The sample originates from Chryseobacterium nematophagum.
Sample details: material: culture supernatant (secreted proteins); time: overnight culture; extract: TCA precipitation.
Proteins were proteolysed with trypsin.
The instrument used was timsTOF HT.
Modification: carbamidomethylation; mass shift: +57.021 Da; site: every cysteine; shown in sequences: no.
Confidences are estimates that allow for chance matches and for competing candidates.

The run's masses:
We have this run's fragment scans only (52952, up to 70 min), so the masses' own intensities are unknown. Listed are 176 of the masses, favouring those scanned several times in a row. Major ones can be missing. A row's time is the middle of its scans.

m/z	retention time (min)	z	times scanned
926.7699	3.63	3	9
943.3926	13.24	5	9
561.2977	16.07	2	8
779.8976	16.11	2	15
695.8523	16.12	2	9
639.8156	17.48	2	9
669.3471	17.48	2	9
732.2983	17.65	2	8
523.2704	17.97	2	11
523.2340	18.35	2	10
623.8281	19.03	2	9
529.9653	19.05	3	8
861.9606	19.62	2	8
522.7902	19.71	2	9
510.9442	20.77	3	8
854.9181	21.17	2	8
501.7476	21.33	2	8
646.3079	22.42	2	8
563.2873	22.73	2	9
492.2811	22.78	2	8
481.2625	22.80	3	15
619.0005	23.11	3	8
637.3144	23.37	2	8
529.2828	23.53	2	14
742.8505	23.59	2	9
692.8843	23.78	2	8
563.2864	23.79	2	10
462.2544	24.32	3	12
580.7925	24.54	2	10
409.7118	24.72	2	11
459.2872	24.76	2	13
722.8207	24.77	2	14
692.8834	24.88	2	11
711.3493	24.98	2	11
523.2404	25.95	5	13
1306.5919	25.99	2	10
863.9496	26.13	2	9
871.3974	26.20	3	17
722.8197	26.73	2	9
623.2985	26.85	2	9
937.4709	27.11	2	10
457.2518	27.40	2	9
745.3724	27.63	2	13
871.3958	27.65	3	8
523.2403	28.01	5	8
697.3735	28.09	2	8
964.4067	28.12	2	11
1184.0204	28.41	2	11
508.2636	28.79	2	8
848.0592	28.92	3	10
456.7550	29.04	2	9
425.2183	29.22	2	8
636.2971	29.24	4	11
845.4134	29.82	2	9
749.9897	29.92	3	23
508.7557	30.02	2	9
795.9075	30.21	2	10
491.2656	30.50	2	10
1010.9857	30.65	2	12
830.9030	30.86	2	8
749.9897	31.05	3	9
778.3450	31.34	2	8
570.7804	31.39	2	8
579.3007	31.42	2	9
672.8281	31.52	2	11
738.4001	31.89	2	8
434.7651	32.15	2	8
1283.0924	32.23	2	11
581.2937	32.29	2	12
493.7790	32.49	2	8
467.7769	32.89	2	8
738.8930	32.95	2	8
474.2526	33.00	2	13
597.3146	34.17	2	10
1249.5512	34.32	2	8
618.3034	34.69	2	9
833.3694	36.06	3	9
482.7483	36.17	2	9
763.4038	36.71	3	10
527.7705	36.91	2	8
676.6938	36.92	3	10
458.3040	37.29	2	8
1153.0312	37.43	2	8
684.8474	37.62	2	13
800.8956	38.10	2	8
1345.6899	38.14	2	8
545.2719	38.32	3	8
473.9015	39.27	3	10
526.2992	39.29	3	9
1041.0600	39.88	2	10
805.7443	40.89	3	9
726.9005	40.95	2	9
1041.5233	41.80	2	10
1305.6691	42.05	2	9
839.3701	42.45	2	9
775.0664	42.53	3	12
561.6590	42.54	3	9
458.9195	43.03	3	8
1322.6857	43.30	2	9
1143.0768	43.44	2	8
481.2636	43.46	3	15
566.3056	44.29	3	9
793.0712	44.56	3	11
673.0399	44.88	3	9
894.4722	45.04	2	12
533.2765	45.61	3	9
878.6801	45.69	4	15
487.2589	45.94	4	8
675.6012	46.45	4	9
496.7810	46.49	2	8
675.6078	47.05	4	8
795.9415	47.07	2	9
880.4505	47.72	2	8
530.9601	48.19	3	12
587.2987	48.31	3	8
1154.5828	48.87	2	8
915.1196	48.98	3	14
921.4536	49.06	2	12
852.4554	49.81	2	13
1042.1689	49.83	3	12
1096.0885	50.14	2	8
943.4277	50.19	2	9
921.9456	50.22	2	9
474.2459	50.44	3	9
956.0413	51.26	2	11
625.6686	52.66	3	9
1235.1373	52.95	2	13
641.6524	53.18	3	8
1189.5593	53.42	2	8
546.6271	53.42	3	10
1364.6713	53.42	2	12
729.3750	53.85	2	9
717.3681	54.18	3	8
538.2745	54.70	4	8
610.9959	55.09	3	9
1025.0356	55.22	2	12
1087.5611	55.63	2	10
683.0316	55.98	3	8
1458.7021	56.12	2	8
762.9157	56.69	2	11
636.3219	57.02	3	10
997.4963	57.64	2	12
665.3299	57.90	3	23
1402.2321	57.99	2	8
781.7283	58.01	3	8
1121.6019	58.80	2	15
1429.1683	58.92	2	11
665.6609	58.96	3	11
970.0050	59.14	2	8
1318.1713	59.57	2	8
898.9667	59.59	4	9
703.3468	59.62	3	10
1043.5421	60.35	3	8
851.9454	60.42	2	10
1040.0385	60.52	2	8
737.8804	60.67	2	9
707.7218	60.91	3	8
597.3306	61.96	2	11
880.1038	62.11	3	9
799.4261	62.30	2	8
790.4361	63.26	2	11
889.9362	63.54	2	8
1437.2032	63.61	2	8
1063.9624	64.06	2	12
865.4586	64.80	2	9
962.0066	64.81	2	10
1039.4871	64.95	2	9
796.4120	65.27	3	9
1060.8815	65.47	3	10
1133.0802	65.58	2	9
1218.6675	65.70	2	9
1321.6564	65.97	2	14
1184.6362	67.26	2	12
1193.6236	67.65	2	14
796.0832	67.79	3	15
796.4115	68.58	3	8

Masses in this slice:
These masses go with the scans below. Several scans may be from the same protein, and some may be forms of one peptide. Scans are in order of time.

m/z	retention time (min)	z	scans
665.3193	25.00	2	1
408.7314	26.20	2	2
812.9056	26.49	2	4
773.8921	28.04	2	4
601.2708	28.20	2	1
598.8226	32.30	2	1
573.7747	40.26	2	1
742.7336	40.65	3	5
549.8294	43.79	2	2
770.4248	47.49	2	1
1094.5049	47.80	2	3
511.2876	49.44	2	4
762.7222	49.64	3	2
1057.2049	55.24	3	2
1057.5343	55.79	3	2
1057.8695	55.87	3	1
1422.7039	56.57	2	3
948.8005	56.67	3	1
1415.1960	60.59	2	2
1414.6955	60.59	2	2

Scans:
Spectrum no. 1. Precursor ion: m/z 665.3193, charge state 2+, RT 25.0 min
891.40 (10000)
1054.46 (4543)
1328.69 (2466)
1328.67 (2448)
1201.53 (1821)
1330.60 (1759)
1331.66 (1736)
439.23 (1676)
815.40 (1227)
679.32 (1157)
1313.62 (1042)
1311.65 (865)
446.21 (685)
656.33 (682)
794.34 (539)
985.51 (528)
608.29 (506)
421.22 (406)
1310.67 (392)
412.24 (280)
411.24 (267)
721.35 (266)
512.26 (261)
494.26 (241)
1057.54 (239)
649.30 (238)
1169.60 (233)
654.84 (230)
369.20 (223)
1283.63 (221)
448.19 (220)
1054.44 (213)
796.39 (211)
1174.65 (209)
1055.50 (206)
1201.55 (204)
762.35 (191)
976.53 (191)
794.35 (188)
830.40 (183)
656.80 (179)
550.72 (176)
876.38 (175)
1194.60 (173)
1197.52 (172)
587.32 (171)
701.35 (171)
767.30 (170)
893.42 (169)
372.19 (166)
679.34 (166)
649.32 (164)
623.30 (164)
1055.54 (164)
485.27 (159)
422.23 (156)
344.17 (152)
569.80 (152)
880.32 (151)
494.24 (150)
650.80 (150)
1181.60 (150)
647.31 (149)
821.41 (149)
Hits: {"KFYPDANSTMR": "very strong"}
Matched peaks:
411.24 a3
421.22 b3-H2O
439.23 b3
446.21 y8++
494.24 y4
608.29 y5
656.80 prec-NH3++
679.32 y6
794.34 y7
891.40 y8
1054.46 y9
1201.53 y10

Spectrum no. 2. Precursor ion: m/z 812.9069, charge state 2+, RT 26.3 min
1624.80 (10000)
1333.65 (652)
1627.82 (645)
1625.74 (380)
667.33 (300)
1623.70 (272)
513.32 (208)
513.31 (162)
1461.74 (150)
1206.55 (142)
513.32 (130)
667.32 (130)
Hits: {"YKKGDEEFDLPQR": "strong"}
Matched peaks:
513.32 y4
667.32 y11++
1333.65 y11
1461.74 y12
1624.80 prec

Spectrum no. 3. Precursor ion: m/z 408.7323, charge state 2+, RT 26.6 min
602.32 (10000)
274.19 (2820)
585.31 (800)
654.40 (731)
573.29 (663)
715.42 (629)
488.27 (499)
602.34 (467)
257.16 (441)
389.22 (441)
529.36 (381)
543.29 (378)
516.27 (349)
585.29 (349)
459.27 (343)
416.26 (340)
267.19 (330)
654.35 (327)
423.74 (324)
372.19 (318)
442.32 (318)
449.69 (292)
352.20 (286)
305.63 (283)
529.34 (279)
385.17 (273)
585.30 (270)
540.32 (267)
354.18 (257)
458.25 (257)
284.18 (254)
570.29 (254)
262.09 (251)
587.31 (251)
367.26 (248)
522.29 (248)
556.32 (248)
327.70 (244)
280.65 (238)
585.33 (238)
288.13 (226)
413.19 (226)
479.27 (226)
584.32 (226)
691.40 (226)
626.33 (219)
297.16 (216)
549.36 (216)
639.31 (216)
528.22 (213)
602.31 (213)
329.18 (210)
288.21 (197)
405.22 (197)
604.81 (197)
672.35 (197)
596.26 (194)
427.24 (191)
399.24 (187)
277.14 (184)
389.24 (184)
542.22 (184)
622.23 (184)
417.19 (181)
Hits: {"TINVDVR": "very strong"}
Matched peaks:
257.16 y2-NH3
274.19 y2
329.18 b3
372.19 y3-NH3
389.22 y3
488.27 y4
543.29 b5
584.32 y5-H2O
585.30 y5-NH3
602.32 y5
715.42 y6

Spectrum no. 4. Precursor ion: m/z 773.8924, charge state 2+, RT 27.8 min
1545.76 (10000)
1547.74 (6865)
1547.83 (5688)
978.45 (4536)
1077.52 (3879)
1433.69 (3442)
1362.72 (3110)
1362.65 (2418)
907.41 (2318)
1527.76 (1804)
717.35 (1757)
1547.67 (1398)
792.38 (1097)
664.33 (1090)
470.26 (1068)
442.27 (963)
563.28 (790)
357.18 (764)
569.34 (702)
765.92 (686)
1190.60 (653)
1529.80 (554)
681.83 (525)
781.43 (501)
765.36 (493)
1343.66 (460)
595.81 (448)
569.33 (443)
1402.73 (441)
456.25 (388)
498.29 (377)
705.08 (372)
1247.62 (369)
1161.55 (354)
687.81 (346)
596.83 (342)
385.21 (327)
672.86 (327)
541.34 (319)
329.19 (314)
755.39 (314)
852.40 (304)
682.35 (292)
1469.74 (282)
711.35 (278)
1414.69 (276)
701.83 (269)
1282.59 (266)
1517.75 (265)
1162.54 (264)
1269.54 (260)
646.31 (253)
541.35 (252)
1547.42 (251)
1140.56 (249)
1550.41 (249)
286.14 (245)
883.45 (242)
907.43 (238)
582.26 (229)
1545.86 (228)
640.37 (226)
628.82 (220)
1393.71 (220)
Hits: {"IAN(deam)GIVADQTASTER": "very strong"}
Matched peaks:
286.14 internal N(deam)GI
357.18 b4
385.21 internal N(deam)GIV
442.27 a5
470.26 b5
541.34 a6
563.28 y5
569.33 b6
595.81 y11++
640.37 b7
664.33 y6
681.83 y13++
717.35 y14++
755.39 b8
792.38 y7
883.45 b9
907.41 y8
978.45 y9
1077.52 y10
1190.60 y11
1247.62 y12
1362.65 y13
1433.69 y14

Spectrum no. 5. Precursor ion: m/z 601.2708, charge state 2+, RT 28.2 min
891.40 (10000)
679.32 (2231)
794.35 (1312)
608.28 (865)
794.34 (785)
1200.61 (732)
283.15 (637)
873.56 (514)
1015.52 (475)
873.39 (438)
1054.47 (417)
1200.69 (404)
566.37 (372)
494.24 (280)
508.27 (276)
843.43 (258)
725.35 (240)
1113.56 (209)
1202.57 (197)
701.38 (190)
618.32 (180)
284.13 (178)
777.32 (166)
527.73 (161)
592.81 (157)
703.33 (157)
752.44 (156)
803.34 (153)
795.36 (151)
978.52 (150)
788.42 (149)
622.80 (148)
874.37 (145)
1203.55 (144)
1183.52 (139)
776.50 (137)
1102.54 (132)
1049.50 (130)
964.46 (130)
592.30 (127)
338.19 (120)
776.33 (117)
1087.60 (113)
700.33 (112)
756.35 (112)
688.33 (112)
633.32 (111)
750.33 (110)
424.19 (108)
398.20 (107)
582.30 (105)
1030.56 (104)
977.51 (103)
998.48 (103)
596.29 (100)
Relative to scan 1, the neutral mass is about 128.10 Da lighter. The peaks in common include that scan's y4, y5, y6, y7, y8 and y9.
Hits: {"FYPDANSTMR": "very strong"}
Matched peaks:
283.15 a2
284.13 internal PDA
494.24 y4
608.28 y5
679.32 y6
776.33 y7-H2O
777.32 b7-H2O
794.35 y7
873.39 y8-H2O
874.37 y8-NH3
891.40 y8
1054.47 y9

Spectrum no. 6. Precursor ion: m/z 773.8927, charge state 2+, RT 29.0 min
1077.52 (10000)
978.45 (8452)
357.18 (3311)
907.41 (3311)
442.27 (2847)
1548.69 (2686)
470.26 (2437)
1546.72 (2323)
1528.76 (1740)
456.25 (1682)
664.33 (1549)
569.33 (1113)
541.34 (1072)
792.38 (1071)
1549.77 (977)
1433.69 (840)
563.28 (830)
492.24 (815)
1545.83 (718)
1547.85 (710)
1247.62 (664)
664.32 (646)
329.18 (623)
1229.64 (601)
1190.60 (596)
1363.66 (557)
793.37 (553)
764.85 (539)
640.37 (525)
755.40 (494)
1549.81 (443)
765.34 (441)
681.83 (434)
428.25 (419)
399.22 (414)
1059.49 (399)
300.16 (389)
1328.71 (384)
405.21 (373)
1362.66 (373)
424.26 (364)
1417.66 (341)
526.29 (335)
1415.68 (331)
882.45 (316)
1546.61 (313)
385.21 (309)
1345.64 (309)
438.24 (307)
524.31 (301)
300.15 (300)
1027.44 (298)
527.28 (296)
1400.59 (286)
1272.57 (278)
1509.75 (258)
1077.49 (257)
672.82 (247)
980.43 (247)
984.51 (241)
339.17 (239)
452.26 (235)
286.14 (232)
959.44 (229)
The same precursor as scan 4. Shared peaks include that scan's y8, y9, y10, y11, y12, y13, y13++ and y14.
Hits: {"IAN(deam)GIVADQTASTER": "very strong"}
Matched peaks:
300.15 b3
329.18 a4
339.17 b4-H2O
357.18 b4
385.21 internal N(deam)GIV
399.22 internal IVAD
405.21 y3
442.27 a5
452.26 b5-H2O
470.26 b5
492.24 y4
541.34 a6
563.28 y5
569.33 b6
640.37 b7
664.32 y6
672.82 y13-H2O++
681.83 y13++
755.40 b8
792.38 y7
907.41 y8
978.45 y9
984.51 b10
1059.49 y10-H2O
1077.52 y10
1190.60 y11
1247.62 y12
1345.64 y13-NH3
1362.66 y13
1363.66 y13 isotope
1415.68 y14-H2O
1433.69 y14

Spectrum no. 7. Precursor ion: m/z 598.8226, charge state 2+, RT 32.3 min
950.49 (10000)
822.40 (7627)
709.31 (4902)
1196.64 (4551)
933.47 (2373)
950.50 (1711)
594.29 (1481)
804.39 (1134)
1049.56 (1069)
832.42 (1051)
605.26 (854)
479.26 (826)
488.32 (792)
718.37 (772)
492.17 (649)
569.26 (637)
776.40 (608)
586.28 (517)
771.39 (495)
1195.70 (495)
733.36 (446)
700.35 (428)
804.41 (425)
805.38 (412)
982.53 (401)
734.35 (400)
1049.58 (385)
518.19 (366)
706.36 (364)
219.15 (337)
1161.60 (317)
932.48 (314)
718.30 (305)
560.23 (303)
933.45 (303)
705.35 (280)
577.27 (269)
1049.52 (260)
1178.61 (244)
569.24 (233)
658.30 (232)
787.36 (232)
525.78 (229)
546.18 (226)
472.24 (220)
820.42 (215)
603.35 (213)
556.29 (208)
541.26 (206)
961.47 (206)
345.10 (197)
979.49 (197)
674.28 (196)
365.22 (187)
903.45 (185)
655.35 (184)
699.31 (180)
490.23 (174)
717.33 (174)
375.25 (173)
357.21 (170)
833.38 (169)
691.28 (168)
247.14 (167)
Hits: {"FVKIDDNFAK": "very strong"}
Matched peaks:
219.15 a2
247.14 b2
345.10 internal DDN
365.22 y3
375.25 b3
472.24 internal KIDD
479.26 y4
488.32 b4
492.17 internal DDNF
577.27 y5-NH3
594.29 y5
603.35 b5
700.35 b6-H2O
709.31 y6
718.37 b6
804.39 y7-H2O
805.38 y7-NH3
822.40 y7
832.42 b7
932.48 y8-H2O
933.47 y8-NH3
950.49 y8
961.47 b8-H2O
979.49 b8
1049.56 y9
1196.64 prec

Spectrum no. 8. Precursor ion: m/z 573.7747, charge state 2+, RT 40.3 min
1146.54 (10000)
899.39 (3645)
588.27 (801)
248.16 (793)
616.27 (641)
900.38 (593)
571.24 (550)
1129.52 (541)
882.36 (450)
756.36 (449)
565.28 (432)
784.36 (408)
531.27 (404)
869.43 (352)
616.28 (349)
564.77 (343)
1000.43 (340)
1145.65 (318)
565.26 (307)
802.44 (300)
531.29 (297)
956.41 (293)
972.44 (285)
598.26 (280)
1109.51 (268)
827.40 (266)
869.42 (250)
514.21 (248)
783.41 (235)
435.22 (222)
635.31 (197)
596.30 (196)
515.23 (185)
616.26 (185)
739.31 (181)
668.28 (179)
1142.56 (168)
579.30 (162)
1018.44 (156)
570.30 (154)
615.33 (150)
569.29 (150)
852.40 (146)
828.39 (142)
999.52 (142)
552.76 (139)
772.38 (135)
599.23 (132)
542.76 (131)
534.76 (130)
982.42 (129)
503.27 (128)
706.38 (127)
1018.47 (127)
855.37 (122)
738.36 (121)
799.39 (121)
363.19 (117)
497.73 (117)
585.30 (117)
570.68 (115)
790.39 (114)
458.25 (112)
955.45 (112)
Hits: {"RDENTPADTK": "very strong"}
Matched peaks:
248.16 y2
363.19 y3
515.23 b4
531.27 y5
564.77 prec-H2O++
565.26 prec-NH3++
565.28 prec-H2O++ isotope
598.26 b5-H2O
599.23 b5-NH3
616.27 b5
784.36 b7
882.36 b8-NH3
899.39 b8
972.44 y9-H2O
982.42 b9-H2O
1000.43 b9
1146.54 prec

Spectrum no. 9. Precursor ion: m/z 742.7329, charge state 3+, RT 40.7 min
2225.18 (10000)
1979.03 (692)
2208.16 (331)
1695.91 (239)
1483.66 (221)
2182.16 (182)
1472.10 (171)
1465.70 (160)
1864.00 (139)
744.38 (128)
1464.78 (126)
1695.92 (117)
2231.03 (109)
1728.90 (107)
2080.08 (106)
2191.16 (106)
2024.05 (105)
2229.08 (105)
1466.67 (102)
Relative to scan 8, the neutral mass is about 1079.64 Da heavier. Shifted by that mass: that scan's b5 to 1695.91 (b14 here), b7 to 1864.00 (b16 here), b8 to 1979.03 (b17 here), b9 to 2080.08 (b18 here).
Hits: {"RLIDELQLVRDENTPADTK": "strong"}
Matched peaks:
1695.91 b14
1728.90 y15
1864.00 b16
1979.03 b17
2080.08 b18

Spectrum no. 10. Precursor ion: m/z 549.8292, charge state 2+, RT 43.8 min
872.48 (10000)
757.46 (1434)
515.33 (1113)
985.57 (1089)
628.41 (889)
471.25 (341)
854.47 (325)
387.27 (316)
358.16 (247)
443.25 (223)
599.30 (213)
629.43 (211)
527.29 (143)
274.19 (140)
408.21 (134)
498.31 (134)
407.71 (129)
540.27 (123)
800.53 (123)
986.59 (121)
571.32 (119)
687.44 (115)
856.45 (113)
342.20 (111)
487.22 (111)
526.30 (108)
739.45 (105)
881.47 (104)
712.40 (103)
Hits: {"LIDELQLVR": "very strong"}
Matched peaks:
274.19 y2
342.20 b3
358.16 internal IDE
387.27 y3
443.25 a4
471.25 b4
498.31 y4-NH3
515.33 y4
628.41 y5
739.45 y6-H2O
757.46 y6
854.47 y7-H2O
872.48 y7
985.57 y8

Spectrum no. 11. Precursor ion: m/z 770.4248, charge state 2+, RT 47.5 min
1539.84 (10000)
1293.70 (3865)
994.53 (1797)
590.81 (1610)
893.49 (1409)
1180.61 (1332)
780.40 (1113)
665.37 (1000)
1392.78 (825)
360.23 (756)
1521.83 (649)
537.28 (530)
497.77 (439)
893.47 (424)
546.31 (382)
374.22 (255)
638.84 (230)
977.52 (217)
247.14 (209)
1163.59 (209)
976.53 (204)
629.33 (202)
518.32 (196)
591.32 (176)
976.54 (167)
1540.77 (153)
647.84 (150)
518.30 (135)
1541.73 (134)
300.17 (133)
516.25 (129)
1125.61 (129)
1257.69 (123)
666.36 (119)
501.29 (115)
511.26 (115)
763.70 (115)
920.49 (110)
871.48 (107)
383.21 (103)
Hits: {"FVLWTIDKYAGAR": "very strong"}
Matched peaks:
247.14 b2
360.23 b3
374.22 y4
497.77 y9++
518.32 a4
537.28 y5
546.31 b4
590.81 y10++
638.84 b11-H2O++
647.84 b11++
665.37 y6
780.40 y7
893.49 y8
976.53 y9-H2O
977.52 y9-NH3
994.53 y9
1163.59 y10-NH3
1180.61 y10
1293.70 y11
1392.78 y12
1539.84 prec

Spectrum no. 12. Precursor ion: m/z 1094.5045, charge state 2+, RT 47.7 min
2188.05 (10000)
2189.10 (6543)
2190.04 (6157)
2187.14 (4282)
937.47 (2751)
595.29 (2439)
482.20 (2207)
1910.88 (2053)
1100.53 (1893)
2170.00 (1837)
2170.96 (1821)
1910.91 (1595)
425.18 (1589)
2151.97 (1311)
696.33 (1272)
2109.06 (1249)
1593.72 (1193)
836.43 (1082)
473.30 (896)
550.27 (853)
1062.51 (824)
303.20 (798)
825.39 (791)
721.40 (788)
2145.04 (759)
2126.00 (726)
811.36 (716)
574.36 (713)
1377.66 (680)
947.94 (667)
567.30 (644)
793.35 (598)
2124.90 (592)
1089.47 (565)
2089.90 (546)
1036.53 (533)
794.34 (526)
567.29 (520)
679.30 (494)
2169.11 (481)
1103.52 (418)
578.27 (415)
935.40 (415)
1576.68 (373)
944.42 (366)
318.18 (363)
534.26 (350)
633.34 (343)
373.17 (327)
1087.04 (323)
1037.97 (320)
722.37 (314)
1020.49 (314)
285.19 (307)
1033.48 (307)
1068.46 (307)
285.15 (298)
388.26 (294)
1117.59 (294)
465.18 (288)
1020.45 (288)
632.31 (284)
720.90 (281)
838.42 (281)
Hits: {"NYFGITDNYYTDM(ox)TGLVGK": "very strong"}
Matched peaks:
303.20 y3
318.18 internal FGI
425.18 b3
465.18 b4-NH3
473.30 y5
482.20 b4
574.36 y6
578.27 b5-NH3
595.29 b5
679.30 b6-NH3
696.33 b6
721.40 y7
793.35 b7-H2O
794.34 b7-NH3
811.36 b7
836.43 y8
937.47 y9
1036.53 y10-CH4SO
1100.53 y10
1377.66 y12
1576.68 y14-NH3
1593.72 y14
1910.88 y17

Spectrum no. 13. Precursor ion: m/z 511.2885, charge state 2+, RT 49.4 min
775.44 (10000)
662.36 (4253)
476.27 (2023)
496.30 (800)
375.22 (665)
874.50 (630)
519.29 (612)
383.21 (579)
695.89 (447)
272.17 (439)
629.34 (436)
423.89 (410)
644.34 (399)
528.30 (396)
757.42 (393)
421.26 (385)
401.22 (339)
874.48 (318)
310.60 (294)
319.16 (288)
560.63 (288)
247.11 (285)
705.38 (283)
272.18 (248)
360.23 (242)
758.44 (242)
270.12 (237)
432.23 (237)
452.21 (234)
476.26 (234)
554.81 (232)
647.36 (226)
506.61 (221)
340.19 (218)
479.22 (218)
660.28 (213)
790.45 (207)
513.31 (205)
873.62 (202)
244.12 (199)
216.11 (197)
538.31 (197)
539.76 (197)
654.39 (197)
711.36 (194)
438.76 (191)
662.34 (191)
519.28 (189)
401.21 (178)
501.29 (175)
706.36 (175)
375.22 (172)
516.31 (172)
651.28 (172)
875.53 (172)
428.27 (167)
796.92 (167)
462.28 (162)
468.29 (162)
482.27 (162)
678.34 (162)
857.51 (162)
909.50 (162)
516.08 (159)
Against scan 11, the neutral mass is about 518.27 Da lighter. Shared peaks include that scan's b3. Shifted by that mass: scan 11's y8 to 375.22 (y3 here), y9 to 476.27 (y4 here), y10 to 662.36 (y5 here), y11 to 775.44 (y6 here), y12 to 874.50 (y7 here).
Hits: {"FVLWTIDK": "very strong"}
Matched peaks:
360.23 b3
375.22 y3
401.22 internal LWT
476.27 y4
528.30 b4-H2O
644.34 y5-H2O
647.36 b5
662.36 y5
757.42 y6-H2O
775.44 y6
874.50 y7

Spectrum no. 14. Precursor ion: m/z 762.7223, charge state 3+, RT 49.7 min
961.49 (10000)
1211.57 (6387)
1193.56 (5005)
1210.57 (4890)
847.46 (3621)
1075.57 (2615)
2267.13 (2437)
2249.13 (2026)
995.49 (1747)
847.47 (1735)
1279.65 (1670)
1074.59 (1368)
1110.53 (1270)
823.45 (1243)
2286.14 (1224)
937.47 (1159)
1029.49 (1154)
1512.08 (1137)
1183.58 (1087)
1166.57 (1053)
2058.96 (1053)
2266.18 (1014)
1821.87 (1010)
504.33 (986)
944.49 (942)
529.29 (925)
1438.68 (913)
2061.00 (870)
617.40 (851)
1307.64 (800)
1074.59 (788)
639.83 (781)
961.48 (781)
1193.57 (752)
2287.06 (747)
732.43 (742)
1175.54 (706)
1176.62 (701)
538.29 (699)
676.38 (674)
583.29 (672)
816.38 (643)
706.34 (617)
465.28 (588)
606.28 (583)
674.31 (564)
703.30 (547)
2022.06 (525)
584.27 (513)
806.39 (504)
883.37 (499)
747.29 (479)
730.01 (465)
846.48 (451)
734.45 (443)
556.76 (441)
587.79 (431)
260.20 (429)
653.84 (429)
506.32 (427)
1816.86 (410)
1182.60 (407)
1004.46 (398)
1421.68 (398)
Hits: not identified
Some peaks fit a peptide that may have been co-isolated: IITHPNFNGNTLDNDIMLIK, 3+, precursor 761.73. Ions: y2 260.20, y5 617.40, b6 676.38, y6 732.43, b7 823.45, y7 846.48, y9 1074.59

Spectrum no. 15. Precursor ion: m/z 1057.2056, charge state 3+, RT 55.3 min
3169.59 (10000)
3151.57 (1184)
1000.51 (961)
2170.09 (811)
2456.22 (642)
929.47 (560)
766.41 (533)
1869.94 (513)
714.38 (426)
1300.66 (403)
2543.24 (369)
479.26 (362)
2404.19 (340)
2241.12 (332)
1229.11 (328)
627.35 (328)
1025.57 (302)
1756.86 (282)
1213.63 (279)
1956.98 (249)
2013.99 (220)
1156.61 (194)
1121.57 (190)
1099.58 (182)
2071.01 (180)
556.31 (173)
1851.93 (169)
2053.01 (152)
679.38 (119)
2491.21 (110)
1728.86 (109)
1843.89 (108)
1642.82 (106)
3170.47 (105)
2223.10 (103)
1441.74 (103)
Hits: {"VNKDVASPTIMGLDSNNLSNVAYSSIFANK": "very strong"}
Matched peaks:
479.26 y4
556.31 b5
627.35 b6
679.38 y6
714.38 b7
766.41 y7
929.47 y8
1000.51 y9
1025.57 b10
1099.58 y10
1156.61 b11
1213.63 b12
1300.66 y12
1441.74 b14
1642.82 b16
1728.86 y16
1756.86 b17
1843.89 y17
1851.93 b18-H2O
1869.94 b18
1956.98 b19
2013.99 y19
2053.01 b20-H2O
2071.01 b20
2170.09 b21
2223.10 b22-H2O
2241.12 b22
2404.19 b23
2456.22 y23
2491.21 b24
2543.24 y24
3169.59 prec

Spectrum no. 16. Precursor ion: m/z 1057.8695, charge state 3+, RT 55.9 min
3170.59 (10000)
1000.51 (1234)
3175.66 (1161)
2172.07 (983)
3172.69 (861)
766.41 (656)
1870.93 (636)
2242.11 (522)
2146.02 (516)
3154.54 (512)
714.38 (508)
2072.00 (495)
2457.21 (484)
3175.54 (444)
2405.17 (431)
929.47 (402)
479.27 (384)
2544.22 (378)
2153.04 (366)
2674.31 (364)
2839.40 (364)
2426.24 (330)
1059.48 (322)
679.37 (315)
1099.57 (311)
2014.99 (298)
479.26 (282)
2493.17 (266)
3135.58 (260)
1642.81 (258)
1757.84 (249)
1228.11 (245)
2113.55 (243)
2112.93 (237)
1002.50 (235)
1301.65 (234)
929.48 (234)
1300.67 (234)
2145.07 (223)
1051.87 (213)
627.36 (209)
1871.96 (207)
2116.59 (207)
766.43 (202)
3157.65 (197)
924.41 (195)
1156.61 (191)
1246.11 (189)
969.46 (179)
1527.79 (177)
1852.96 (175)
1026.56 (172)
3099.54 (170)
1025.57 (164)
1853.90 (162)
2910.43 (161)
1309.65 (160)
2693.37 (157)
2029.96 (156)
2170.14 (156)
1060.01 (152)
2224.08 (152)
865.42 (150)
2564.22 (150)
Hits: {"VNKDVASPTIMGLDSNN(deam)LSNVAYSSIFANK selected as M+1": "strong"}
Matched peaks:
479.26 y4
627.36 b6
679.37 y6
714.38 b7
766.41 y7
865.42 y16++
929.47 y8
1000.51 y9
1025.57 b10
1051.87 prec-NH3+++
1099.57 y10
1156.61 b11
1300.67 y12
1642.81 b16
1757.84 b17
1853.90 b18-NH3
1870.93 b18
2014.99 y19
2072.00 b20
2146.02 y20
2153.04 b21-H2O
2224.08 b22-H2O
2242.11 b22
2405.17 b23
2457.21 y23
2544.22 y24
2674.31 b26-H2O
2839.40 b27
2910.43 b28
3170.59 prec

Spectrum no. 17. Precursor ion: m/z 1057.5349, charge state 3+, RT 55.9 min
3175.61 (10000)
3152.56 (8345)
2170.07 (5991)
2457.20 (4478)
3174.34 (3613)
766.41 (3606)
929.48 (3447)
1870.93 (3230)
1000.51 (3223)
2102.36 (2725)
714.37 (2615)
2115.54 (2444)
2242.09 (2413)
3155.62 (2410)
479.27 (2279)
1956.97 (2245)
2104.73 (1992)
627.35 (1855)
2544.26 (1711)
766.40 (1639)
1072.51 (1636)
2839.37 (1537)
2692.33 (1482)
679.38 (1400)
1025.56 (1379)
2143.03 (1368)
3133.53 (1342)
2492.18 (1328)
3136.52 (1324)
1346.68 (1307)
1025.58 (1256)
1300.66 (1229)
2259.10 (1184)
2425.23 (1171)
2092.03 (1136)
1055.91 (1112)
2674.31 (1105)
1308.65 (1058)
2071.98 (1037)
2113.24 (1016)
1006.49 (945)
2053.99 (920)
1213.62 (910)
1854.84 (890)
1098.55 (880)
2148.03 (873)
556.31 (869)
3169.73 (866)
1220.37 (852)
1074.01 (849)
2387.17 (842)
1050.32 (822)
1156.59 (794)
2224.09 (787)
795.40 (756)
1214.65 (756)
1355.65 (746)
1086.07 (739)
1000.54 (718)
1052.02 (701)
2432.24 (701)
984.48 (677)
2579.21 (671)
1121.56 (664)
Compared with scan 15, this peptide measures about 0.99 Da heavier. Shared peaks include scan 15's b11, b12, y4, y6, y7, y8, y9 and y12. Moved by the same mass: that scan's b18 to 1870.93, b20 to 2071.98, b22 to 2242.09, b24 to 2492.18, y23 to 2457.20.
Hits: {"VNKDVASPTIMGLDSN(deam)NLSNVAYSSIFANK": "weak", "VNKDVASPTIMGLDSNN(deam)LSNVAYSSIFANK": "weak"}
Too few site-determining ions to place the modification firmly.
Matched peaks, assuming the first:
479.27 y4
556.31 b5
627.35 b6
679.38 y6
714.37 b7
766.41 y7
929.48 y8
1000.51 y9
1025.56 b10
1121.56 b22++
1156.59 b11
1213.62 b12
1300.66 y12
1346.68 b26++
1870.93 b18
2053.99 b20-H2O
2071.98 b20
2224.09 b22-H2O
2242.09 b22
2259.10 y21
2387.17 b23-H2O
2457.20 y23
2492.18 b24
2544.26 y24
2579.21 b25
2674.31 b26-H2O
2692.33 b26
2839.37 b27

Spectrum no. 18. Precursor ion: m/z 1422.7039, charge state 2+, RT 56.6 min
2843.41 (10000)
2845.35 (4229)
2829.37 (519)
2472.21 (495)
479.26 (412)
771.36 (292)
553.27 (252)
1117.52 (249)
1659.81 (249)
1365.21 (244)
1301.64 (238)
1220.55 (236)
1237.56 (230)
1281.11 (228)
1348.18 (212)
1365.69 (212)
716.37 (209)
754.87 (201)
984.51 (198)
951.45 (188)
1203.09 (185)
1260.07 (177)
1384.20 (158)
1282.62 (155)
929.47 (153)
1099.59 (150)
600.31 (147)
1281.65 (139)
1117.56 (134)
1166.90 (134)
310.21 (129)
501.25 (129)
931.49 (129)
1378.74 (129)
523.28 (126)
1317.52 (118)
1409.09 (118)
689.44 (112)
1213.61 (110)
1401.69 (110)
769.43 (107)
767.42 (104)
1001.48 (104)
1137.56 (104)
Against scan 15, the neutral mass is about 325.20 Da lighter. The peaks in common include that scan's y4, y8 and y10.
Hits: {"DVASPTIM(ox)GLDSNNLSNVAYSSIFANK": "strong"}
Matched peaks:
479.26 y4
553.27 b6-H2O
929.47 y8
1001.48 b10
1099.59 y10
1137.56 y21++
1213.61 y11
2472.21 y23

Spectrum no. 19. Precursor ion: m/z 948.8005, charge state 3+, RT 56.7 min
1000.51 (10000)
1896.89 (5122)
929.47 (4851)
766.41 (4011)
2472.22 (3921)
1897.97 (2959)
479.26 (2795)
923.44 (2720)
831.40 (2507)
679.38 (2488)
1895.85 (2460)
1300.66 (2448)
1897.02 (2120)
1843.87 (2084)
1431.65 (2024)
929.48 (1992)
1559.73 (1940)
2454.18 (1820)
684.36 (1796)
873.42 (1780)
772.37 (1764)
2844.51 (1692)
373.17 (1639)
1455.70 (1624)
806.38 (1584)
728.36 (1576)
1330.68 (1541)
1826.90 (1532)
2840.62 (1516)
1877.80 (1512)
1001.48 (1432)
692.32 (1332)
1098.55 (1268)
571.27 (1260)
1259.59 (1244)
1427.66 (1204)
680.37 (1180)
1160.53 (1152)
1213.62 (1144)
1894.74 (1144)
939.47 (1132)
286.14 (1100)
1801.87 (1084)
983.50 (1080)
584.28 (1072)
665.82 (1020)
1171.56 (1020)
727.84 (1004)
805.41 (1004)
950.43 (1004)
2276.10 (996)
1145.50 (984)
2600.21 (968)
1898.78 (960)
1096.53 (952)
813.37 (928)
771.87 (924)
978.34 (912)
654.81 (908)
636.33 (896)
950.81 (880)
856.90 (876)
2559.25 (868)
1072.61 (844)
Same neutral mass as scan 18, at another charge and at about the same time. Shared peaks include that scan's b10, y4, y8, y11 and y23.
Hits: {"DVASPTIM(ox)GLDSNNLSNVAYSSIFANK": "very strong"}
Matched peaks:
286.14 b3
373.17 b4
479.26 y4
571.27 b6
679.38 y6
684.36 b7
766.41 y7
813.37 b8-H2O
831.40 b8
929.47 y8
983.50 b10-H2O
1000.51 y9
1001.48 b10
1213.62 y11
1300.66 y12
1431.65 b14
1843.87 y17
2454.18 y23-H2O
2472.22 y23
2559.25 y24

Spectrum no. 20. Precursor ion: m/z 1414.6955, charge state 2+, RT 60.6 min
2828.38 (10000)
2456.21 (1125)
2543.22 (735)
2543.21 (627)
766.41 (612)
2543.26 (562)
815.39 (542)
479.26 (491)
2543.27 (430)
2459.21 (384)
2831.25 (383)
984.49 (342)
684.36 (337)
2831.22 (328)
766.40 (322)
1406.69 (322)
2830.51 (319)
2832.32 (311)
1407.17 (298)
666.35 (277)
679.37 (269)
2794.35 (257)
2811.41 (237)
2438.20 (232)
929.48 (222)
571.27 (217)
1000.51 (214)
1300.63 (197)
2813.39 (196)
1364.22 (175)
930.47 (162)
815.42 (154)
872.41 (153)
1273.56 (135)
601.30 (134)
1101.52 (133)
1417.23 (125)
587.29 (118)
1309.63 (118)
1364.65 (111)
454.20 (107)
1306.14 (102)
Against scan 19, the neutral mass is about 16.00 Da lighter. Shared peaks include scan 19's b6, b7, y4, y6, y7, y8 and y9. Moved by the same mass: that scan's b8 to 815.39, y23 to 2456.21, y24 to 2543.26.
Hits: {"DVASPTIMGLDSNNLSNVAYSSIFANK": "strong"}
Matched peaks:
479.26 y4
571.27 b6
666.35 b7-H2O
679.37 y6
684.36 b7
766.41 y7
815.39 b8
872.41 b9
929.48 y8
1000.51 y9
1300.63 y12
2438.20 y23-H2O
2456.21 y23
2543.26 y24
2828.38 prec

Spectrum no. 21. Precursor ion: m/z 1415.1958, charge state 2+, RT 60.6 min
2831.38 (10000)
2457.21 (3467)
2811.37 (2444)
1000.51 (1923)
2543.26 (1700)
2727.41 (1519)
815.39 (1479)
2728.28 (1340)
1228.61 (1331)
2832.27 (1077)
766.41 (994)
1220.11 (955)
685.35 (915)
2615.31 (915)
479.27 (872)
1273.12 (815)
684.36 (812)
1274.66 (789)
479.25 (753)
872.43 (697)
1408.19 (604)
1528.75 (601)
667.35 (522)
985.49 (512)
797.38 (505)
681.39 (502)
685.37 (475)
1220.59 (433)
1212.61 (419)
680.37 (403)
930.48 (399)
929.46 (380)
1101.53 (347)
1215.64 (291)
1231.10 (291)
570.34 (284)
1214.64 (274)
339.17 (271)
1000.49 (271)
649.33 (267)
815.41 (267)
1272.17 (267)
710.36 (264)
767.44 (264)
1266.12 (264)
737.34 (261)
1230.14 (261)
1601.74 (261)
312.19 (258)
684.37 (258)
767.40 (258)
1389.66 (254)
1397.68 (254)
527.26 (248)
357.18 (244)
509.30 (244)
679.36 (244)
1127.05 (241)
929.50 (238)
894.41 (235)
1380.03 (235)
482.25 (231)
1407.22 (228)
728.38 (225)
Hits: {"DVASPTIMGLDSNNLSNVAYSSIFANK selected as M+1": "moderate", "DVASPTIMGLDSNN(deam)LSNVAYSSIFANK": "very weak", "DVASPTIMGLDSNNLSN(deam)VAYSSIFANK": "very weak"}
Matched peaks, assuming the first:
312.19 internal PTI
479.27 y4
684.36 b7
685.35 b7 isotope
766.41 y7
797.38 b8-H2O
815.39 b8
872.43 b9
929.46 y8
985.49 b10
1000.51 y9
1220.11 y23-NH3++
1228.61 y23++
1528.75 b15
2543.26 y24

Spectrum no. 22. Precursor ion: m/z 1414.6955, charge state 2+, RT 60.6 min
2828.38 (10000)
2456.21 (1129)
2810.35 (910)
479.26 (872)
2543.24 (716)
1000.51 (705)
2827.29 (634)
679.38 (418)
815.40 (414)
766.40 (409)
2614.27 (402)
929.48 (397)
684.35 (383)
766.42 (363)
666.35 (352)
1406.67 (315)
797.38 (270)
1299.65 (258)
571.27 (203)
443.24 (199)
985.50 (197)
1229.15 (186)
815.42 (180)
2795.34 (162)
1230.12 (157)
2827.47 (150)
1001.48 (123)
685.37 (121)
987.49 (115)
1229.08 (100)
Same precursor as scan 20 and at about the same time. The peaks in common include scan 20's b7, b8, y4, y7, y8, y9, y23 and y24.
Hits: {"DVASPTIMGLDSNNLSNVAYSSIFANK": "strong"}
Matched peaks:
443.24 internal PTIM
479.26 y4
571.27 b6
666.35 b7-H2O
679.38 y6
684.35 b7
766.42 y7
797.38 b8-H2O
815.40 b8
929.48 y8
985.50 b10
1000.51 y9
2456.21 y23
2543.24 y24
2614.27 y25
2828.38 prec

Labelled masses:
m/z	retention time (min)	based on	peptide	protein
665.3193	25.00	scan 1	KFYPDANSTMR	Dipeptidyl-peptidase (A0A3M7LFP6)
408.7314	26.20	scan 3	TINVDVR	Dipeptidyl-peptidase (A0A3M7LFP6)
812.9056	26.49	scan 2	YKKGDEEFDLPQR	Dipeptidyl-peptidase (A0A3M7LFP6)
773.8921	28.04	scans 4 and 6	IAN(deam)GIVADQTASTER	Dipeptidyl-peptidase (A0A3M7LFP6)
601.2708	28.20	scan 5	FYPDANSTMR	Dipeptidyl-peptidase (A0A3M7LFP6)
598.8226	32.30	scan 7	FVKIDDNFAK	Dipeptidyl-peptidase (A0A3M7LFP6)
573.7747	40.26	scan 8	RDENTPADTK	Dipeptidyl-peptidase (A0A3M7LFP6)
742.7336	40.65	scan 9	RLIDELQLVRDENTPADTK	Dipeptidyl-peptidase (A0A3M7LFP6)
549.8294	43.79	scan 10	LIDELQLVR	Dipeptidyl-peptidase (A0A3M7LFP6)
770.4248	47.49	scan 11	FVLWTIDKYAGAR	Dipeptidyl-peptidase (A0A3M7LFP6)
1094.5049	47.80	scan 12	NYFGITDNYYTDM(ox)TGLVGK	Dipeptidyl-peptidase (A0A3M7LFP6)
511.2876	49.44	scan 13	FVLWTIDK	Dipeptidyl-peptidase (A0A3M7LFP6)
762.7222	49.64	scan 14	unknown	-
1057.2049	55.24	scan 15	VNKDVASPTIMGLDSNNLSNVAYSSIFANK	Dipeptidyl-peptidase (A0A3M7LFP6)
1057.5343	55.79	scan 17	VNKDVASPTIMGLDSN(deam)NLSNVAYSSIFANK (site uncertain)	Dipeptidyl-peptidase (A0A3M7LFP6)
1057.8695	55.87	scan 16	VNKDVASPTIMGLDSNN(deam)LSNVAYSSIFANK selected as M+1	Dipeptidyl-peptidase (A0A3M7LFP6)
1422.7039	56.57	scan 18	DVASPTIM(ox)GLDSNNLSNVAYSSIFANK	Dipeptidyl-peptidase (A0A3M7LFP6)
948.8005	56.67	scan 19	DVASPTIM(ox)GLDSNNLSNVAYSSIFANK	Dipeptidyl-peptidase (A0A3M7LFP6)
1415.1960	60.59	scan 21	DVASPTIMGLDSNNLSNVAYSSIFANK selected as M+1 (modification uncertain)	Dipeptidyl-peptidase (A0A3M7LFP6)
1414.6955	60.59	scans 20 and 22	DVASPTIMGLDSNNLSNVAYSSIFANK	Dipeptidyl-peptidase (A0A3M7LFP6)

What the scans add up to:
- Scans 1, 2, 3, 4, 5, 6, 7, 8, 9, 10, 11, 12, 13, 15, 16, 17, 18, 19, 20, 21 and 22: 14 peptides of Dipeptidyl-peptidase (D1632_02590, A0A3M7LFP6). These scans cover residues 457-486, 509-533, 550-560, 576-607 and 678-716 of its 733 residues.